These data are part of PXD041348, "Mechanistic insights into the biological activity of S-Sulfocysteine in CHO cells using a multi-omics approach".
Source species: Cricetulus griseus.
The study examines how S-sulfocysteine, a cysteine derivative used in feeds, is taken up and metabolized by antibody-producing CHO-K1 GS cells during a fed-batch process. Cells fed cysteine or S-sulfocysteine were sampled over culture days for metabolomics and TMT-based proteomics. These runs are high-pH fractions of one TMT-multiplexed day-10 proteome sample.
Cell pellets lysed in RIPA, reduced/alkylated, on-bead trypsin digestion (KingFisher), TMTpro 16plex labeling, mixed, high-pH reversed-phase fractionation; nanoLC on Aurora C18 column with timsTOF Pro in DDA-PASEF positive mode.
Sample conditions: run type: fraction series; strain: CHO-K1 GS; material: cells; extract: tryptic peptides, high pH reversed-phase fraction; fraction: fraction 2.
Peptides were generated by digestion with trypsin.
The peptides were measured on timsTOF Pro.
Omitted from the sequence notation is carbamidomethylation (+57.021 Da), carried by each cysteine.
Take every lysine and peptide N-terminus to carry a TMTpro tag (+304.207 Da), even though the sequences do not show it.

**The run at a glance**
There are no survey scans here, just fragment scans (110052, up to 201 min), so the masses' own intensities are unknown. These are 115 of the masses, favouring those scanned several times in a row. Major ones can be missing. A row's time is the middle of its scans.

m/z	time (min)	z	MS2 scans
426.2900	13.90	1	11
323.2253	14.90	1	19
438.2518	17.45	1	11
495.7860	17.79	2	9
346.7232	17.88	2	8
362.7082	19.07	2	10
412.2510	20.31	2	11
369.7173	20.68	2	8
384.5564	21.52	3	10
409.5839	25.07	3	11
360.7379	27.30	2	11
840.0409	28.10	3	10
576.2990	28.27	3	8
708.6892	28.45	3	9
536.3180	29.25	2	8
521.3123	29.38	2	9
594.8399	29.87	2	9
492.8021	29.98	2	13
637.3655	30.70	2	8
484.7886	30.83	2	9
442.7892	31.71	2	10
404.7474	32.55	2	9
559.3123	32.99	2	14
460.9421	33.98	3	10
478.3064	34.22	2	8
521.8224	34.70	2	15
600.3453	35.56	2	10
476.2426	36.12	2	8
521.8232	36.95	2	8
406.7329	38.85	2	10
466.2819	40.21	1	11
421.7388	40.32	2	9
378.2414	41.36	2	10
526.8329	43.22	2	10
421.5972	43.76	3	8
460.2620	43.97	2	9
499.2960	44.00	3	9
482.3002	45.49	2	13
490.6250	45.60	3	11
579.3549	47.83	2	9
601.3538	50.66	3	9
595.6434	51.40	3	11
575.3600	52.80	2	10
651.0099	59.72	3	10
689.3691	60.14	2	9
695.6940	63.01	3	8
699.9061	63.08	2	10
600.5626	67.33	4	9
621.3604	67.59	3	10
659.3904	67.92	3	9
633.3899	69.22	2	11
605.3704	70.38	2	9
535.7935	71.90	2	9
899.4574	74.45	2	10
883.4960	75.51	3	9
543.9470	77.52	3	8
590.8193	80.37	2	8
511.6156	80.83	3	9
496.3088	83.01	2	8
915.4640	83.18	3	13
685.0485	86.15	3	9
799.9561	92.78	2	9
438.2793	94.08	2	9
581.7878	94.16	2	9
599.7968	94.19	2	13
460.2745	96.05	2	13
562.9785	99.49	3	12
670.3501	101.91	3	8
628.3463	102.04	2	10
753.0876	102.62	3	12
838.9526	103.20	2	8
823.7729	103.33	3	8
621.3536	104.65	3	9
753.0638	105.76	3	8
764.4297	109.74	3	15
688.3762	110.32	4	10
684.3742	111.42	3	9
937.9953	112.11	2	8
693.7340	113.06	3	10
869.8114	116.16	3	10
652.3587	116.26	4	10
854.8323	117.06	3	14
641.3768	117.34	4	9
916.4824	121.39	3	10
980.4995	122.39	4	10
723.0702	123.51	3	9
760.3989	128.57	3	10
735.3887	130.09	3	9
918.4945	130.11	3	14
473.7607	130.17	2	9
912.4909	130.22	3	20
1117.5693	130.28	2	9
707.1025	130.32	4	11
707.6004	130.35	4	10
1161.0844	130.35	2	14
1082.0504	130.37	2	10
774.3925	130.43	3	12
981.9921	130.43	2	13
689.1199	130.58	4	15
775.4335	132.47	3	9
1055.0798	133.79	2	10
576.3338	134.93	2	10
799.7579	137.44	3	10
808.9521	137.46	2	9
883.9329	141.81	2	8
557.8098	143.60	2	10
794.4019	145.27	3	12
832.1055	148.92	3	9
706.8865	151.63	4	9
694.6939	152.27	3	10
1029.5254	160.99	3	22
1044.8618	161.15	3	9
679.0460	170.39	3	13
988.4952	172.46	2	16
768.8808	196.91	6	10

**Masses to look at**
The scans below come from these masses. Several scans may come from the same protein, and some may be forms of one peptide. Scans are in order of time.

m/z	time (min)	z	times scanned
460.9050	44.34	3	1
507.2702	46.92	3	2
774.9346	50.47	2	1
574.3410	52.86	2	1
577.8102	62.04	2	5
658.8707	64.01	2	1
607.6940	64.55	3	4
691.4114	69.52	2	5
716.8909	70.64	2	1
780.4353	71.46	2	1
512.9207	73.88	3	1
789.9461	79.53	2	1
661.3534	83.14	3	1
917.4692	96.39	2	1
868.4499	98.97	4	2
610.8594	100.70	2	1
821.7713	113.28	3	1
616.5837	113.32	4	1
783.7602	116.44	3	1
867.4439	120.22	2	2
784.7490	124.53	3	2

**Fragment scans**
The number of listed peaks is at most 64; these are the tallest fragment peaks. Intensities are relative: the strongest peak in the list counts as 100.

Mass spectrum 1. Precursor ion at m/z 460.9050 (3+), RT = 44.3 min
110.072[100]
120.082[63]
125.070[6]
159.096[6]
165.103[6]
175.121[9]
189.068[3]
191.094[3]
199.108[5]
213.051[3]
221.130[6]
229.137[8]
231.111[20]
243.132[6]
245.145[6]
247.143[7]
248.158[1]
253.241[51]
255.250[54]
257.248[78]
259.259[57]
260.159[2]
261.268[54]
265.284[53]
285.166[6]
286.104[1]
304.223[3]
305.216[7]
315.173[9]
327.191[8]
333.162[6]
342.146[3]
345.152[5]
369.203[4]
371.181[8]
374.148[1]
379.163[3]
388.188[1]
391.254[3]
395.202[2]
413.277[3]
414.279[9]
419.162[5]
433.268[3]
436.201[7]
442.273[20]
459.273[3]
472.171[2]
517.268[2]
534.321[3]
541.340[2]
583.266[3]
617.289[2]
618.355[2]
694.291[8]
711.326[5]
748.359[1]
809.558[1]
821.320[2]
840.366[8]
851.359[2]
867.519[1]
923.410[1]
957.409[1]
Assignment: HVEQFCTR
How sure: very strong, 99%
Interpreted peaks: y1 = 175.12, y3 = 436.20, y4 = 583.27, y5 = 711.33, y6 = 840.37, b1 = 442.27, b2 = 541.34, y5-NH3 = 694.29, a1 = 414.28, imm. H = 110.07, imm. F = 120.08, cleaved tag = 305.22

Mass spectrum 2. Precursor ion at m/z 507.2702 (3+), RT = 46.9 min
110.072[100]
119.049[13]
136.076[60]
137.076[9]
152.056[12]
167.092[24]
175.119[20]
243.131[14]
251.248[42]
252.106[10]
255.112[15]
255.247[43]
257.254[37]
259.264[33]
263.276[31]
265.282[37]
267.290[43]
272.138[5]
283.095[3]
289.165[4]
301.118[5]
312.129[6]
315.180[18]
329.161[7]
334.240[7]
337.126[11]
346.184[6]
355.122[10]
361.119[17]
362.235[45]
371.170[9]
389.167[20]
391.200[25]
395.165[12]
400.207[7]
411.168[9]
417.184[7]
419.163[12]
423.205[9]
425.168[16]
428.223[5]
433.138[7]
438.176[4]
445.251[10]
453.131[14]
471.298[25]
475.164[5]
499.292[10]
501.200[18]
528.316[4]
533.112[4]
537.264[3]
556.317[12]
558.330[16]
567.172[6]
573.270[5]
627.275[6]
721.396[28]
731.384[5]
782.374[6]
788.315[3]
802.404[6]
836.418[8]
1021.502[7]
Assignment: GHGQDYLVGNR
How sure: very strong, 99%
Interpreted peaks: y1 = 175.12, y2 = 289.17, y3 = 346.18, y4 = 445.25, y5 = 558.33, y6 = 721.40, y7 = 836.42, y9 = 1021.50, b1 = 362.24, b2 = 499.29, b3 = 556.32, b5^2 = 400.21, y2-NH3 = 272.14, y3-NH3 = 329.16, y4-NH3 = 428.22, b5-NH3 = 782.37, b5-H2O^2 = 391.20, a1 = 334.24, a2 = 471.30, a3 = 528.32, imm. H = 110.07, imm. Y = 136.08

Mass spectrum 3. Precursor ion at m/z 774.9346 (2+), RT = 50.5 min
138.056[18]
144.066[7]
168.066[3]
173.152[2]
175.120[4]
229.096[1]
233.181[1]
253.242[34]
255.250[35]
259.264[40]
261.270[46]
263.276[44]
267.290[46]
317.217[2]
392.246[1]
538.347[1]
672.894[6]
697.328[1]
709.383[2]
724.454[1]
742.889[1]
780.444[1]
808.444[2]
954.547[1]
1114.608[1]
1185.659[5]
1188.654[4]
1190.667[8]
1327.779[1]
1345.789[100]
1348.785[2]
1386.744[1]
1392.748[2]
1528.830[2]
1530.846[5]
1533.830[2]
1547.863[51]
Assignment: unassigned

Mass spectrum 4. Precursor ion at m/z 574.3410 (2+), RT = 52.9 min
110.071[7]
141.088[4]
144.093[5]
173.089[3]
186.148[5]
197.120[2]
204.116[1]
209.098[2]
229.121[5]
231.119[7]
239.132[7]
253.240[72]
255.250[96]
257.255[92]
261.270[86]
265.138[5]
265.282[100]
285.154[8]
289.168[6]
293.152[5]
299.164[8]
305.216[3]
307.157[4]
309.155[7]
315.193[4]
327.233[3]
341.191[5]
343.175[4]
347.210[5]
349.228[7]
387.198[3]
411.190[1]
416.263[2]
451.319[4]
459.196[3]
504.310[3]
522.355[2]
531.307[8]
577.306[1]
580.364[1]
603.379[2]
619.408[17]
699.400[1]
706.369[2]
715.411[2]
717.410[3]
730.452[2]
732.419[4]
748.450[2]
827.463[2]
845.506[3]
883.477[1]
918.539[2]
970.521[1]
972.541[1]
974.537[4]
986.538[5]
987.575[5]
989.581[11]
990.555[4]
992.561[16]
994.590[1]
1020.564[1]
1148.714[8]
Assignment: QAVELQR
How sure: moderate, 80%
Other possibilities: AGAVEQLR, very weak, 5%
The evidence is split between these peptides.
Interpreted peaks for the first candidate: y3 = 416.26, y6 = 715.41, b2 = 504.31, b3 = 603.38, b4 = 732.42, b5 = 845.51, cleaved tag = 305.22

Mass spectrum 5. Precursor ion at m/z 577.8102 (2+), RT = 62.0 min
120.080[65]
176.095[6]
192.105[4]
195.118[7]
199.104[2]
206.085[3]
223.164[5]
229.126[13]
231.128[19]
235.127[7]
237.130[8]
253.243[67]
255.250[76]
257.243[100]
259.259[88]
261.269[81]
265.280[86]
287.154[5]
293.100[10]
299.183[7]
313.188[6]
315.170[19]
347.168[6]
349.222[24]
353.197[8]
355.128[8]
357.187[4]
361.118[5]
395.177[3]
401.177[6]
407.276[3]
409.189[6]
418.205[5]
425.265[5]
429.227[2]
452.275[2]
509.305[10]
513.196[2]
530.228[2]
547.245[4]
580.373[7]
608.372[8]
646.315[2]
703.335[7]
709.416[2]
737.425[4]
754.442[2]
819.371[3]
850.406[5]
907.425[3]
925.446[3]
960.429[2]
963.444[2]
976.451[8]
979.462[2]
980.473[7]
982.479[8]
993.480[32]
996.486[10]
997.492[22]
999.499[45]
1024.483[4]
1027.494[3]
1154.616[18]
Assignment: FGVEQDR
How sure: strong, 90%
Interpreted peaks: y3 = 418.21, y4 = 547.25, y5 = 646.32, y6 = 703.34, b1 = 452.28, b2 = 509.31, b3 = 608.37, b4 = 737.43, y3-NH3 = 401.18, y4-NH3 = 530.23, a3 = 580.37, a4 = 709.42, p = 1154.62, imm. F = 120.08

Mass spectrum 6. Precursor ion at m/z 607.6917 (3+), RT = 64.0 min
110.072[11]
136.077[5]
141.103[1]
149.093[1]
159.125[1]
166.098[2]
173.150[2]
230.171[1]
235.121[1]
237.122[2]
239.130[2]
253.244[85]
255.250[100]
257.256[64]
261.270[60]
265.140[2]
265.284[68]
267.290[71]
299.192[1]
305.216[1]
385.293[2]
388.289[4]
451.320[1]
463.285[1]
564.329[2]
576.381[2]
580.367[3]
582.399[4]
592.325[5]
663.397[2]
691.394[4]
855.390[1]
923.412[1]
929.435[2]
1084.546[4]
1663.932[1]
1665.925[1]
Assignment: KPYEDEK
How sure: strong, 90%
Interpreted peaks: y1 = 451.32, y2 = 580.37, y6 = 1084.55, imm. Y = 136.08, cleaved tag = 305.22

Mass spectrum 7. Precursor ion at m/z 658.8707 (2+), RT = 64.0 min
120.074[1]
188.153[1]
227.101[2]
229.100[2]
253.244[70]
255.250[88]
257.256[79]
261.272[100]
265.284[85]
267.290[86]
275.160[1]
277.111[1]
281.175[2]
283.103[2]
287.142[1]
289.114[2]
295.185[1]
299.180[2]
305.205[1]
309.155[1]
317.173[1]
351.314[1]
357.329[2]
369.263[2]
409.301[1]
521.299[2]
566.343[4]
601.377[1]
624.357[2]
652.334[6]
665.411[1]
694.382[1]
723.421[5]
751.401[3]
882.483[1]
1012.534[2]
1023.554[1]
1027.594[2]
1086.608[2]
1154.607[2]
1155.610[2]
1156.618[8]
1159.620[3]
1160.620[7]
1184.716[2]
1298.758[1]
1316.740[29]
Assignment: unidentified

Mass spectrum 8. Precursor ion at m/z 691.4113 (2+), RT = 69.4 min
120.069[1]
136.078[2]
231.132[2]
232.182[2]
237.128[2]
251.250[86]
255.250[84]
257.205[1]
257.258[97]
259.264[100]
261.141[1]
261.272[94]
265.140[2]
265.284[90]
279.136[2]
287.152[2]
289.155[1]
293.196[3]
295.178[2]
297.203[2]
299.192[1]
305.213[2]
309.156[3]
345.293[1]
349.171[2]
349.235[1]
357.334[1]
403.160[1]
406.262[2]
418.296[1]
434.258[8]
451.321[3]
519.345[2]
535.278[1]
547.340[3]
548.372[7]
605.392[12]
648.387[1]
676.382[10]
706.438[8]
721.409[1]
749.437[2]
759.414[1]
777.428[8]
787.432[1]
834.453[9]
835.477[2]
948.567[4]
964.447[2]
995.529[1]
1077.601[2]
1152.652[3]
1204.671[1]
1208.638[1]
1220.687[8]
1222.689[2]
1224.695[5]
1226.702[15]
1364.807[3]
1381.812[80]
Assignment: ELETGPK
How sure: strong, 90%
Interpreted peaks: y1 = 451.32, y2 = 548.37, y3 = 605.39, y4 = 706.44, y5 = 835.48, y6 = 948.57, b1 = 434.26, b2 = 547.34, b3 = 676.38, b4 = 777.43, b5 = 834.45, b4-H2O = 759.41, a1 = 406.26, a2 = 519.35, a3 = 648.39, a4 = 749.44, p = 1381.81, cleaved tag = 305.21

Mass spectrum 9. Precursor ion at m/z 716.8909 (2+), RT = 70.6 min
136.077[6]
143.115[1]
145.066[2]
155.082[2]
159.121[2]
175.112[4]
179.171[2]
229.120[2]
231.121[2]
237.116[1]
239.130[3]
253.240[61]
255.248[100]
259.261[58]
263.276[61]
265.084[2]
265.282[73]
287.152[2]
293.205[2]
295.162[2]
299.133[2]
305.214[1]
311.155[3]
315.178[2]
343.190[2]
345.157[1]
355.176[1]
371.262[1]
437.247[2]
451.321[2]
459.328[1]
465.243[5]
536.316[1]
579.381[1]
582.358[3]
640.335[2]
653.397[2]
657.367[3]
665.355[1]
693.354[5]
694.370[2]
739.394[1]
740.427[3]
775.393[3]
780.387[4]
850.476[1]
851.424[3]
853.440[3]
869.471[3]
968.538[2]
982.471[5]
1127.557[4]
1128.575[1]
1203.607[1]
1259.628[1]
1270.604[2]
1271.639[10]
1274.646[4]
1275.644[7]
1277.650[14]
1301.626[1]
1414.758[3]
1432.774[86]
Assignment: CVESAMK
How sure: strong, 90%
Interpreted peaks: y1 = 451.32, y2 = 582.36, y3 = 653.40, y4 = 740.43, y5 = 869.47, y6 = 968.54, b1 = 465.24, b3 = 693.35, b4 = 780.39, b5 = 851.42, b6 = 982.47, a1 = 437.25, a2 = 536.32, a3 = 665.36, p = 1432.77, cleaved tag = 305.21

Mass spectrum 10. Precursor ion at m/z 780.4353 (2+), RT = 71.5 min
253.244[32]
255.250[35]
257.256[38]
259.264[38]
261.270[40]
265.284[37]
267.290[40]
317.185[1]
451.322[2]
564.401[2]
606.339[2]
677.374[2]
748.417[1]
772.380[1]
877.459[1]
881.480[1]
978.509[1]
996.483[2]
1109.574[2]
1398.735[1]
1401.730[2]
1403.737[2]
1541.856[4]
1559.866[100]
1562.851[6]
Assignment: GSVEAETMK
How sure: strong, 90%
Interpreted peaks: y1 = 451.32, b4 = 677.37, b5 = 748.42, b6 = 877.46, b7 = 978.51, p = 1559.87

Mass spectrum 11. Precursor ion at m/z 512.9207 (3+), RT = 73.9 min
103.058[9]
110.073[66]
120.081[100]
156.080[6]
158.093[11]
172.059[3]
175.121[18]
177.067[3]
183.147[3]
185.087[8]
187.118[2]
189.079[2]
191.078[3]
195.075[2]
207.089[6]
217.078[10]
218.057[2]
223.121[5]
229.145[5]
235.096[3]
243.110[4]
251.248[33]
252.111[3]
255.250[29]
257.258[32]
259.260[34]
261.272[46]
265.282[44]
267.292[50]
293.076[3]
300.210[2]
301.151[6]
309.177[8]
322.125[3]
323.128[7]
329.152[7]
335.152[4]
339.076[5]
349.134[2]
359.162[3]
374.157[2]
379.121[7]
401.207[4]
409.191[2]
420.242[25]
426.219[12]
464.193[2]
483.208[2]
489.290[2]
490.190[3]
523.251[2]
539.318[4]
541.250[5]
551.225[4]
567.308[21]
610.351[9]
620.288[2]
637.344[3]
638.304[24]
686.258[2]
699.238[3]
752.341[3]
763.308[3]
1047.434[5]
Assignment: DFAFNPDNHR
How sure: very strong, 99%
Interpreted peaks: y1 = 175.12, y3 = 426.22, y4 = 541.25, y5 = 638.30, y6 = 752.34, b1 = 420.24, b2 = 567.31, y1-NH3 = 158.09, y3-NH3 = 409.19, y5-H2O = 620.29, a2 = 539.32, a3 = 610.35, internal NH = 252.11, internal PDNH = 464.19, imm. H = 110.07, imm. F = 120.08

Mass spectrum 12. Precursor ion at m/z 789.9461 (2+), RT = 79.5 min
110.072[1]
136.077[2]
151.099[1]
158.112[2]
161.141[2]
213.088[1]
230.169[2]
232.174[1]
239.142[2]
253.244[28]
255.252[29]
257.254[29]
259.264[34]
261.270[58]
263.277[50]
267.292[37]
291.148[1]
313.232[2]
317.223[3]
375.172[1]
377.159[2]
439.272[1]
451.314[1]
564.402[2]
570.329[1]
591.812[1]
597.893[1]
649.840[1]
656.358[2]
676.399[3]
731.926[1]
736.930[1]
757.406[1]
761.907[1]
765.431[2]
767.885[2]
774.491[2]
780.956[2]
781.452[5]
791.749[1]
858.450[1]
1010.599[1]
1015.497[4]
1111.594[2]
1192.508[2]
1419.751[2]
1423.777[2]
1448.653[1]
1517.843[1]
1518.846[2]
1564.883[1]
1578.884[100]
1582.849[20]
Assignment: TYSTEELK
How sure: strong, 90%
Interpreted peaks: y1 = 451.31, y2 = 564.40, b3 = 656.36, b4 = 757.41, b6 = 1015.50, p-H2O^2 = 780.96, p = 1578.88, imm. Y = 136.08

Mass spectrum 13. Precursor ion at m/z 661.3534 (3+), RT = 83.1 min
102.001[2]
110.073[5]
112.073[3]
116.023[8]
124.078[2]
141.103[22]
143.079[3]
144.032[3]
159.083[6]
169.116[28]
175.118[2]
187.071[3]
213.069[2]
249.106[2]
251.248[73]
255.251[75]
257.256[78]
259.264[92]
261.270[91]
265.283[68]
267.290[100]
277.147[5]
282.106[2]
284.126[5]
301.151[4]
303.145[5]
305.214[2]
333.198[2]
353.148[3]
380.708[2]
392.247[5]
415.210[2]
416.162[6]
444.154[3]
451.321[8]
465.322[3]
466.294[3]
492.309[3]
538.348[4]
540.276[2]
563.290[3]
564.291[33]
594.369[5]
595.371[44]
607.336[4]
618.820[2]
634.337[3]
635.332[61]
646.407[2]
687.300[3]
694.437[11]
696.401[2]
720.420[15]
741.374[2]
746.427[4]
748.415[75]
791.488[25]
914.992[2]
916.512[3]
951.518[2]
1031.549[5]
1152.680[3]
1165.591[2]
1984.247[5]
Assignment: SGDALPADCPVGSK
How sure: very strong, 99%
Interpreted peaks: y1 = 451.32, y2 = 538.35, y3 = 595.37, y4 = 694.44, y5 = 791.49, y6 = 951.52, b1 = 392.25, b3 = 564.29, b4 = 635.33, b5 = 748.42, b7 = 916.51, b8 = 1031.55, a4 = 607.34, a5 = 720.42, internal PAD = 284.13, internal PADC = 444.15, cleaved tag = 305.21

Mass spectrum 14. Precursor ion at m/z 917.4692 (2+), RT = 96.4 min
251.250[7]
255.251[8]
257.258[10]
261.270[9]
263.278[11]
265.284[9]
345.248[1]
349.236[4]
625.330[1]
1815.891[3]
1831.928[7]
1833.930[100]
Assignment: FQNVSEAEYSSIR
How sure: weak, 60%
Interpreted peaks: y5 = 625.33, p = 1833.93

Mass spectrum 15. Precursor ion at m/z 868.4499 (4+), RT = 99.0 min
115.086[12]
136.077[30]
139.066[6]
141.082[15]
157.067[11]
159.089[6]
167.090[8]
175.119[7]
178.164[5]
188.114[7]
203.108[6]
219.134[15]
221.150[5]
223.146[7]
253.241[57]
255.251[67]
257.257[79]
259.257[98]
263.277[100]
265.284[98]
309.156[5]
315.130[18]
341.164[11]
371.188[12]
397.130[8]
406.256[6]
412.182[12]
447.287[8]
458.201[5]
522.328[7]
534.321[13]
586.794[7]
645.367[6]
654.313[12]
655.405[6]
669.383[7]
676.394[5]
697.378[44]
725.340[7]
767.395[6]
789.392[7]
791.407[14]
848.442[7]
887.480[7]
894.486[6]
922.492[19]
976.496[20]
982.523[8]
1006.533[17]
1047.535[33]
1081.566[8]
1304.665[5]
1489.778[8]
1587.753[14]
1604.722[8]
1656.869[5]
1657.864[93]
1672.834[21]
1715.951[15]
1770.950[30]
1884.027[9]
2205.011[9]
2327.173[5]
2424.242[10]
Assignment: AAGASEGQAPGEQELLPAGQAQVHSEMAK
How sure: strong, 90%
Interpreted peaks: y6 = 1006.53, y11 = 1489.78, y13 = 1657.86, y14 = 1770.95, y15 = 1884.03, y19 = 2327.17, y20 = 2424.24, b2 = 447.29, b6 = 791.41, b7 = 848.44, b8 = 976.50, b9 = 1047.54, b14 = 1587.75, internal EGQ = 315.13, internal PGEQ = 412.18

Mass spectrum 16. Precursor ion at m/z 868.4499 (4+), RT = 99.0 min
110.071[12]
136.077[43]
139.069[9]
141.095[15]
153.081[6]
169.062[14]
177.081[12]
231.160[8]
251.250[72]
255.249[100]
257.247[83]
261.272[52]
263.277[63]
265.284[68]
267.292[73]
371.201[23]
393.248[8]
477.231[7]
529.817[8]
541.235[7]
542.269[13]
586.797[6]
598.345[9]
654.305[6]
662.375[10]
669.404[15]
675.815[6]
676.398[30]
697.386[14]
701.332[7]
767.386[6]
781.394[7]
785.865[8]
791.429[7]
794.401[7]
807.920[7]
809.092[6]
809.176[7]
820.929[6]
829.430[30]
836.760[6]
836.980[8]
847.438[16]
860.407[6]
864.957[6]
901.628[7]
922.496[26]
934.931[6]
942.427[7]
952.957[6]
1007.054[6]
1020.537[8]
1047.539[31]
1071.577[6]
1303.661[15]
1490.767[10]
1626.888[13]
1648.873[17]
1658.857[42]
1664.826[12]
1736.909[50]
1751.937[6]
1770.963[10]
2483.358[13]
Assignment: AAGASEGQAPGEQELLPAGQAQVHSEMAK
How sure: weak, 60%
Interpreted peaks: y13^2 = 829.43, y14 = 1770.96, y16^2 = 1007.05, b5 = 662.38, b6 = 791.43, b9 = 1047.54, y13-NH3^2 = 820.93, y22-NH3^2 = 1303.66, imm. H = 110.07

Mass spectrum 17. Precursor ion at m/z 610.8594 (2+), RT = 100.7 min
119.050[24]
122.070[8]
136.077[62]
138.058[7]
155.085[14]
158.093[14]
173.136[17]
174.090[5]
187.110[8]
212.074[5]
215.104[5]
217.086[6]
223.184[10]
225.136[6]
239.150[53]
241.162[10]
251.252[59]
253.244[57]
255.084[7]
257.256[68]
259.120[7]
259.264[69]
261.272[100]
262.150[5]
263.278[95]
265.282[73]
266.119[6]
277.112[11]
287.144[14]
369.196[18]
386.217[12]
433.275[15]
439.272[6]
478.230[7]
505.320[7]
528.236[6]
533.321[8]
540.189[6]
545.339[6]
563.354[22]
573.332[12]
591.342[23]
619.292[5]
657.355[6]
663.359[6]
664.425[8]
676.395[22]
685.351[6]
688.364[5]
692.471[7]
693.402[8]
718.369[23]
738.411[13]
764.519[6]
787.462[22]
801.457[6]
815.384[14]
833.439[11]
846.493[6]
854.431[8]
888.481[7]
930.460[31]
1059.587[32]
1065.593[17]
Assignment: ELEAVLSR
How sure: very weak, 35%
Interpreted peaks: y2 = 262.15, y5 = 545.34, y7 = 787.46, b3 = 676.40, b5 = 846.49, y1-NH3 = 158.09, y6-NH3 = 657.36

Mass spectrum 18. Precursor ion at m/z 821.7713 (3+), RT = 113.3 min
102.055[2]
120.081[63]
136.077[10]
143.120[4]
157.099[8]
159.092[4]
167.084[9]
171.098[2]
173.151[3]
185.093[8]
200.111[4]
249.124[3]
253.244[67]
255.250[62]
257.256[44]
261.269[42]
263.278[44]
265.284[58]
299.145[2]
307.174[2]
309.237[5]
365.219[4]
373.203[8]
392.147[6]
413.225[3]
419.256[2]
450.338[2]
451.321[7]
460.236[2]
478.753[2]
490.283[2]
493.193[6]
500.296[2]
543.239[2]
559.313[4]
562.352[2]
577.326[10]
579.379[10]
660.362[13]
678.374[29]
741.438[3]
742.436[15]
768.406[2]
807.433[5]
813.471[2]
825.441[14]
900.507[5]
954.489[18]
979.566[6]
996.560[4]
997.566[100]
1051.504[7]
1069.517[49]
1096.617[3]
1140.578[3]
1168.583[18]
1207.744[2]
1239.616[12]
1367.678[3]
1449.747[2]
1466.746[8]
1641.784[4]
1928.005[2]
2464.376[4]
Assignment: NASTFEDVAQVPSAYQK
How sure: very strong, 99%
Interpreted peaks: y1 = 451.32, y2 = 579.38, y3 = 742.44, y4 = 813.47, y5 = 900.51, y6 = 997.57, y7 = 1096.62, b1 = 419.26, b3 = 577.33, b4 = 678.37, b5 = 825.44, b6 = 954.49, b7 = 1069.52, b8 = 1168.58, b9 = 1239.62, b10 = 1367.68, b11 = 1466.75, y2-NH3 = 562.35, y6-H2O = 979.57, y6-H2O^2 = 490.28, b3-H2O = 559.31, b4-H2O = 660.36, b5-H2O = 807.43, b7-H2O = 1051.50, a8 = 1140.58, internal PS-CO = 157.10, internal PS = 185.09, internal TF = 249.12, internal FED = 392.15, internal TFED = 493.19, imm. E = 102.06, imm. F = 120.08, imm. Y = 136.08

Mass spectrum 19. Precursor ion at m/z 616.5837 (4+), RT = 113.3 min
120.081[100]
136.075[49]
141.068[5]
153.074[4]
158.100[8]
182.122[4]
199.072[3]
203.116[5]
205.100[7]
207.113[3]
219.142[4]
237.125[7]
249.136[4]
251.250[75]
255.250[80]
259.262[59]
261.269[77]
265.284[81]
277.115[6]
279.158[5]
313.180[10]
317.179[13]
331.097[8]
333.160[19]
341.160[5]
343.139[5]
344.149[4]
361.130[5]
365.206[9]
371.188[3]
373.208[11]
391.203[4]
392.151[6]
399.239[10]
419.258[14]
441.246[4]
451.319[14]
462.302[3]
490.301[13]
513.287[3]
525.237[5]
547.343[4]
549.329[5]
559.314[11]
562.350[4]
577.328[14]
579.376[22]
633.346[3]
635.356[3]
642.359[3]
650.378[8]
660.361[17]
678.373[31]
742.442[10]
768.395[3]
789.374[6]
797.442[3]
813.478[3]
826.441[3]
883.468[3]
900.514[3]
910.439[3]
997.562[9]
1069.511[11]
Same neutral mass as scan 18, in a different charge state and at about the same time. Recurring here: that scan's b4, b7, y1, y2, y3, y4, y5 and y6.
Assignment: NASTFEDVAQVPSAYQK
How sure: very strong, 99%
Interpreted peaks: y1 = 451.32, y2 = 579.38, y3 = 742.44, y4 = 813.48, y5 = 900.51, y6 = 997.56, b1 = 419.26, b3 = 577.33, b4 = 678.37, b7 = 1069.51, y2-NH3 = 562.35, b3-H2O = 559.31, b4-H2O = 660.36, a2 = 462.30, a3 = 549.33, a4 = 650.38, imm. F = 120.08, imm. Y = 136.08

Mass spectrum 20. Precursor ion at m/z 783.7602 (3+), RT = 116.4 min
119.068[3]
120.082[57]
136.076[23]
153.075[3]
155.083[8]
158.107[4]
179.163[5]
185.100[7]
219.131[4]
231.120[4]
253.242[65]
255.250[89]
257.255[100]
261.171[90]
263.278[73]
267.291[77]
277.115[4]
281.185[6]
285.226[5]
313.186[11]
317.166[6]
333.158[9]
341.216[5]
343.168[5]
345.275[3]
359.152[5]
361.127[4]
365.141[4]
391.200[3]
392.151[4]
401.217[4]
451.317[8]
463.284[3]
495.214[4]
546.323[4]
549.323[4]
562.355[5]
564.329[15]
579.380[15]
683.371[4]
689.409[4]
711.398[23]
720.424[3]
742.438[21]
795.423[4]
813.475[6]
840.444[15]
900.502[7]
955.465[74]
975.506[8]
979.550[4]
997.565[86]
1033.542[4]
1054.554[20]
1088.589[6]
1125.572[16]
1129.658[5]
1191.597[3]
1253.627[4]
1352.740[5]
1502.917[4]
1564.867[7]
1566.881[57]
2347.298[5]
Compared with scan 18, this peptide measures about 114.03 Da lighter. Shared peaks include scan 18's y1, y2, y3, y4, y5 and y6. Moved by the same mass: that scan's b3 to 463.28 (b2 here), b4 to 564.33 (b3 here), b5 to 711.40 (b4 here), b6 to 840.44 (b5 here), b7 to 955.47 (b6 here).
Assignment: ASTFEDVAQVPSAYQK
How sure: very strong, 99%
Interpreted peaks: y1 = 451.32, y2 = 579.38, y3 = 742.44, y4 = 813.48, y5 = 900.50, y6 = 997.57, b2 = 463.28, b3 = 564.33, b4 = 711.40, b5 = 840.44, b6 = 955.47, b8 = 1125.57, b9 = 1253.63, y2-NH3 = 562.36, y6-H2O = 979.55, b3-H2O = 546.32, imm. F = 120.08, imm. Y = 136.08

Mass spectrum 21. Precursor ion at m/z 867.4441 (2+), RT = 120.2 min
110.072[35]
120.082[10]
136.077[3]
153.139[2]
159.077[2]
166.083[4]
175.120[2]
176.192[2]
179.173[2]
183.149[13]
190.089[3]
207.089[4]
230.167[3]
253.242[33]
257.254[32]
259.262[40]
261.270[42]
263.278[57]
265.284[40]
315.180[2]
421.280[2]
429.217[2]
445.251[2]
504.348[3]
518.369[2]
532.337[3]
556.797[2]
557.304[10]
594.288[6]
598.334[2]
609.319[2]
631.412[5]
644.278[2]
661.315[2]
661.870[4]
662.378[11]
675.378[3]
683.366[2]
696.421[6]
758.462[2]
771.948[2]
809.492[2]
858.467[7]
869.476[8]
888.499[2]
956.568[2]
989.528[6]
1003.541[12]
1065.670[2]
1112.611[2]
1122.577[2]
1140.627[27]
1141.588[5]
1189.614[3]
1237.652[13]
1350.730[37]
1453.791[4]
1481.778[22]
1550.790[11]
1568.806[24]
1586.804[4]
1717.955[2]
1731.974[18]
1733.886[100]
Assignment: NIVQEDHPIMSF
How sure: very strong, 99%
Interpreted peaks: y1 = 166.08, y5 = 594.29, b2 = 532.34, b3 = 631.41, b5 = 888.50, b6 = 1003.54, b8 = 1237.65, b9 = 1350.73, b10 = 1481.78, b11 = 1568.81, b7-H2O = 1122.58, b11-H2O = 1550.79, a2 = 504.35, p = 1733.89, internal PIMS = 429.22, imm. H = 110.07, imm. F = 120.08

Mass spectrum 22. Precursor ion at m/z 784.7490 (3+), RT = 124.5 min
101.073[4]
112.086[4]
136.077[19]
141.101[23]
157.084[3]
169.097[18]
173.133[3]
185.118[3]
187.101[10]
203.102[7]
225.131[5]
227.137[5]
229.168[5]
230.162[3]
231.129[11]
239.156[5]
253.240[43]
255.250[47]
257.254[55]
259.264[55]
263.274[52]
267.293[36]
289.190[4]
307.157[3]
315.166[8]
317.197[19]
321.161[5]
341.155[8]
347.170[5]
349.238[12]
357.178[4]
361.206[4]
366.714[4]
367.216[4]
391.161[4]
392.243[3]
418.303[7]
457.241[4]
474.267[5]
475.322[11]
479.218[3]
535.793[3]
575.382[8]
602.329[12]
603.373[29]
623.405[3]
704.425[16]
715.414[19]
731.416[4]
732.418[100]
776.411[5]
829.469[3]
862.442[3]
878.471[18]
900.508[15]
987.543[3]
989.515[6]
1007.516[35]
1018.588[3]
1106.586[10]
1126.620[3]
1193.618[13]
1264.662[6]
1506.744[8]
Assignment: LGQEPASTASVEYLQEVAR
How sure: very strong, 99%
Interpreted peaks: y4 = 474.27, y5 = 602.33, y6 = 715.41, y7 = 878.47, y8 = 1007.52, y9 = 1106.59, y10 = 1193.62, y11 = 1264.66, b1 = 418.30, b2 = 475.32, b3 = 603.37, b4 = 732.42, b5 = 829.47, b6 = 900.51, b7 = 987.54, y4-NH3 = 457.24, y8-H2O = 989.52, y14-NH3 = 1506.74, a3 = 575.38, a4 = 704.43, internal QEV = 357.18, imm. R-NH3 = 112.09, imm. Y = 136.08

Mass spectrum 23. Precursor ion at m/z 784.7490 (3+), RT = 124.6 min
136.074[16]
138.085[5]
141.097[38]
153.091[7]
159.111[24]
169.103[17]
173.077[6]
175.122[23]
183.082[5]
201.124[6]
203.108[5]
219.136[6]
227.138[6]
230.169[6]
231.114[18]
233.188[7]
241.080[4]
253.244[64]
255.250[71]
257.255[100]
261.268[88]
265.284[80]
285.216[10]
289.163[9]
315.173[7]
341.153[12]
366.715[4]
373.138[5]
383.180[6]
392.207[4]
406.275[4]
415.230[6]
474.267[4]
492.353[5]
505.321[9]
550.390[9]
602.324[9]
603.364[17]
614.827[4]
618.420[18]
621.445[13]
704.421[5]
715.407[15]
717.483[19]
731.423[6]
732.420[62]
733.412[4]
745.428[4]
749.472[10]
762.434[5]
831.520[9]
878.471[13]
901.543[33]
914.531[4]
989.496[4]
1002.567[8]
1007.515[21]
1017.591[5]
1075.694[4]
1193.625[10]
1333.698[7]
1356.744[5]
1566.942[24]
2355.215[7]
The same precursor as scan 22 and at about the same time. The peaks in common include that scan's b4, y4, y5, y6, y7, y8 and y10.
Assignment: LGQEPASTASVEYLQEVAR
How sure: strong, 90%
Interpreted peaks: y4 = 474.27, y5 = 602.32, y6 = 715.41, y7 = 878.47, y8 = 1007.52, y10 = 1193.63, b4 = 732.42, y8-H2O = 989.50, a4 = 704.42, imm. Y = 136.07

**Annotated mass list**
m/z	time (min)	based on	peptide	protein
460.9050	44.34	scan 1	HVEQFCTR	Rnf213
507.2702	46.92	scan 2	GHGQDYLVGNR	Glutathione S-transferase (A0A8C2QK40)
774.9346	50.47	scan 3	not assigned	-
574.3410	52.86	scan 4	QAVELQR (uncertain)	Wdr26, if the peptide is right
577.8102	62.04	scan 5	FGVEQDR	Cttn
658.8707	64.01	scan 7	not assigned	-
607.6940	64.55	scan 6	KPYEDEK	Glutathione S-transferase (A0A8C2QK40)
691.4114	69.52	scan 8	ELETGPK	Cttn
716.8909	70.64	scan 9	CVESAMK	Glutathione S-transferase (A0A8C2QK40)
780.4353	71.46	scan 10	GSVEAETMK	Rnf213
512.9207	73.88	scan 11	DFAFNPDNHR	Rnf213
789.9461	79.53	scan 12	TYSTEELK	Rnf213
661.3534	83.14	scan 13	SGDALPADCPVGSK	Rnf213
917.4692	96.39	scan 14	FQNVSEAEYSSIR (uncertain)	Rnf213, if the peptide is right
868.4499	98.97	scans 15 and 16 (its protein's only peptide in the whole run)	AAGASEGQAPGEQELLPAGQAQVHSEMAK	Tmed8 (rests on one peptide)
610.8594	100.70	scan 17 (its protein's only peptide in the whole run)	ELEAVLSR (only a guess)	Methionyl-tRNA formyltransferase, mitochondrial (G3HUZ2), if the peptide is right (rests on one peptide)
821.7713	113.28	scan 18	NASTFEDVAQVPSAYQK	Cttn
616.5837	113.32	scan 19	NASTFEDVAQVPSAYQK	Cttn
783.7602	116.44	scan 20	ASTFEDVAQVPSAYQK	Cttn
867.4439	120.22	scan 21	NIVQEDHPIMSF	Wdr26
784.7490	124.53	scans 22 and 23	LGQEPASTASVEYLQEVAR	Rnf213

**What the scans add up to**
- Scans 1, 10, 11, 12, 13, 22 and 23: 6 peptides of E3 ubiquitin-protein ligase RNF213 (Rnf213, A0A9J7H2D3). These scans cover residues 418-427, 638-651, 1602-1609, 2463-2471, 4224-4242 and 4273-4280 of its 5214 residues. Scan 14 may belong here too.
- Scans 2, 6 and 9: 3 peptides of Glutathione S-transferase (A0A8C2QK40). These scans cover residues 142-152 and 205-218 of its 221 residues.
- Scans 5, 8, 18, 19 and 20: 4 peptides of Src substrate cortactin (Cttn, G3HQ69). These scans cover residues 73-79, 88-94 and 320-336 of its 550 residues.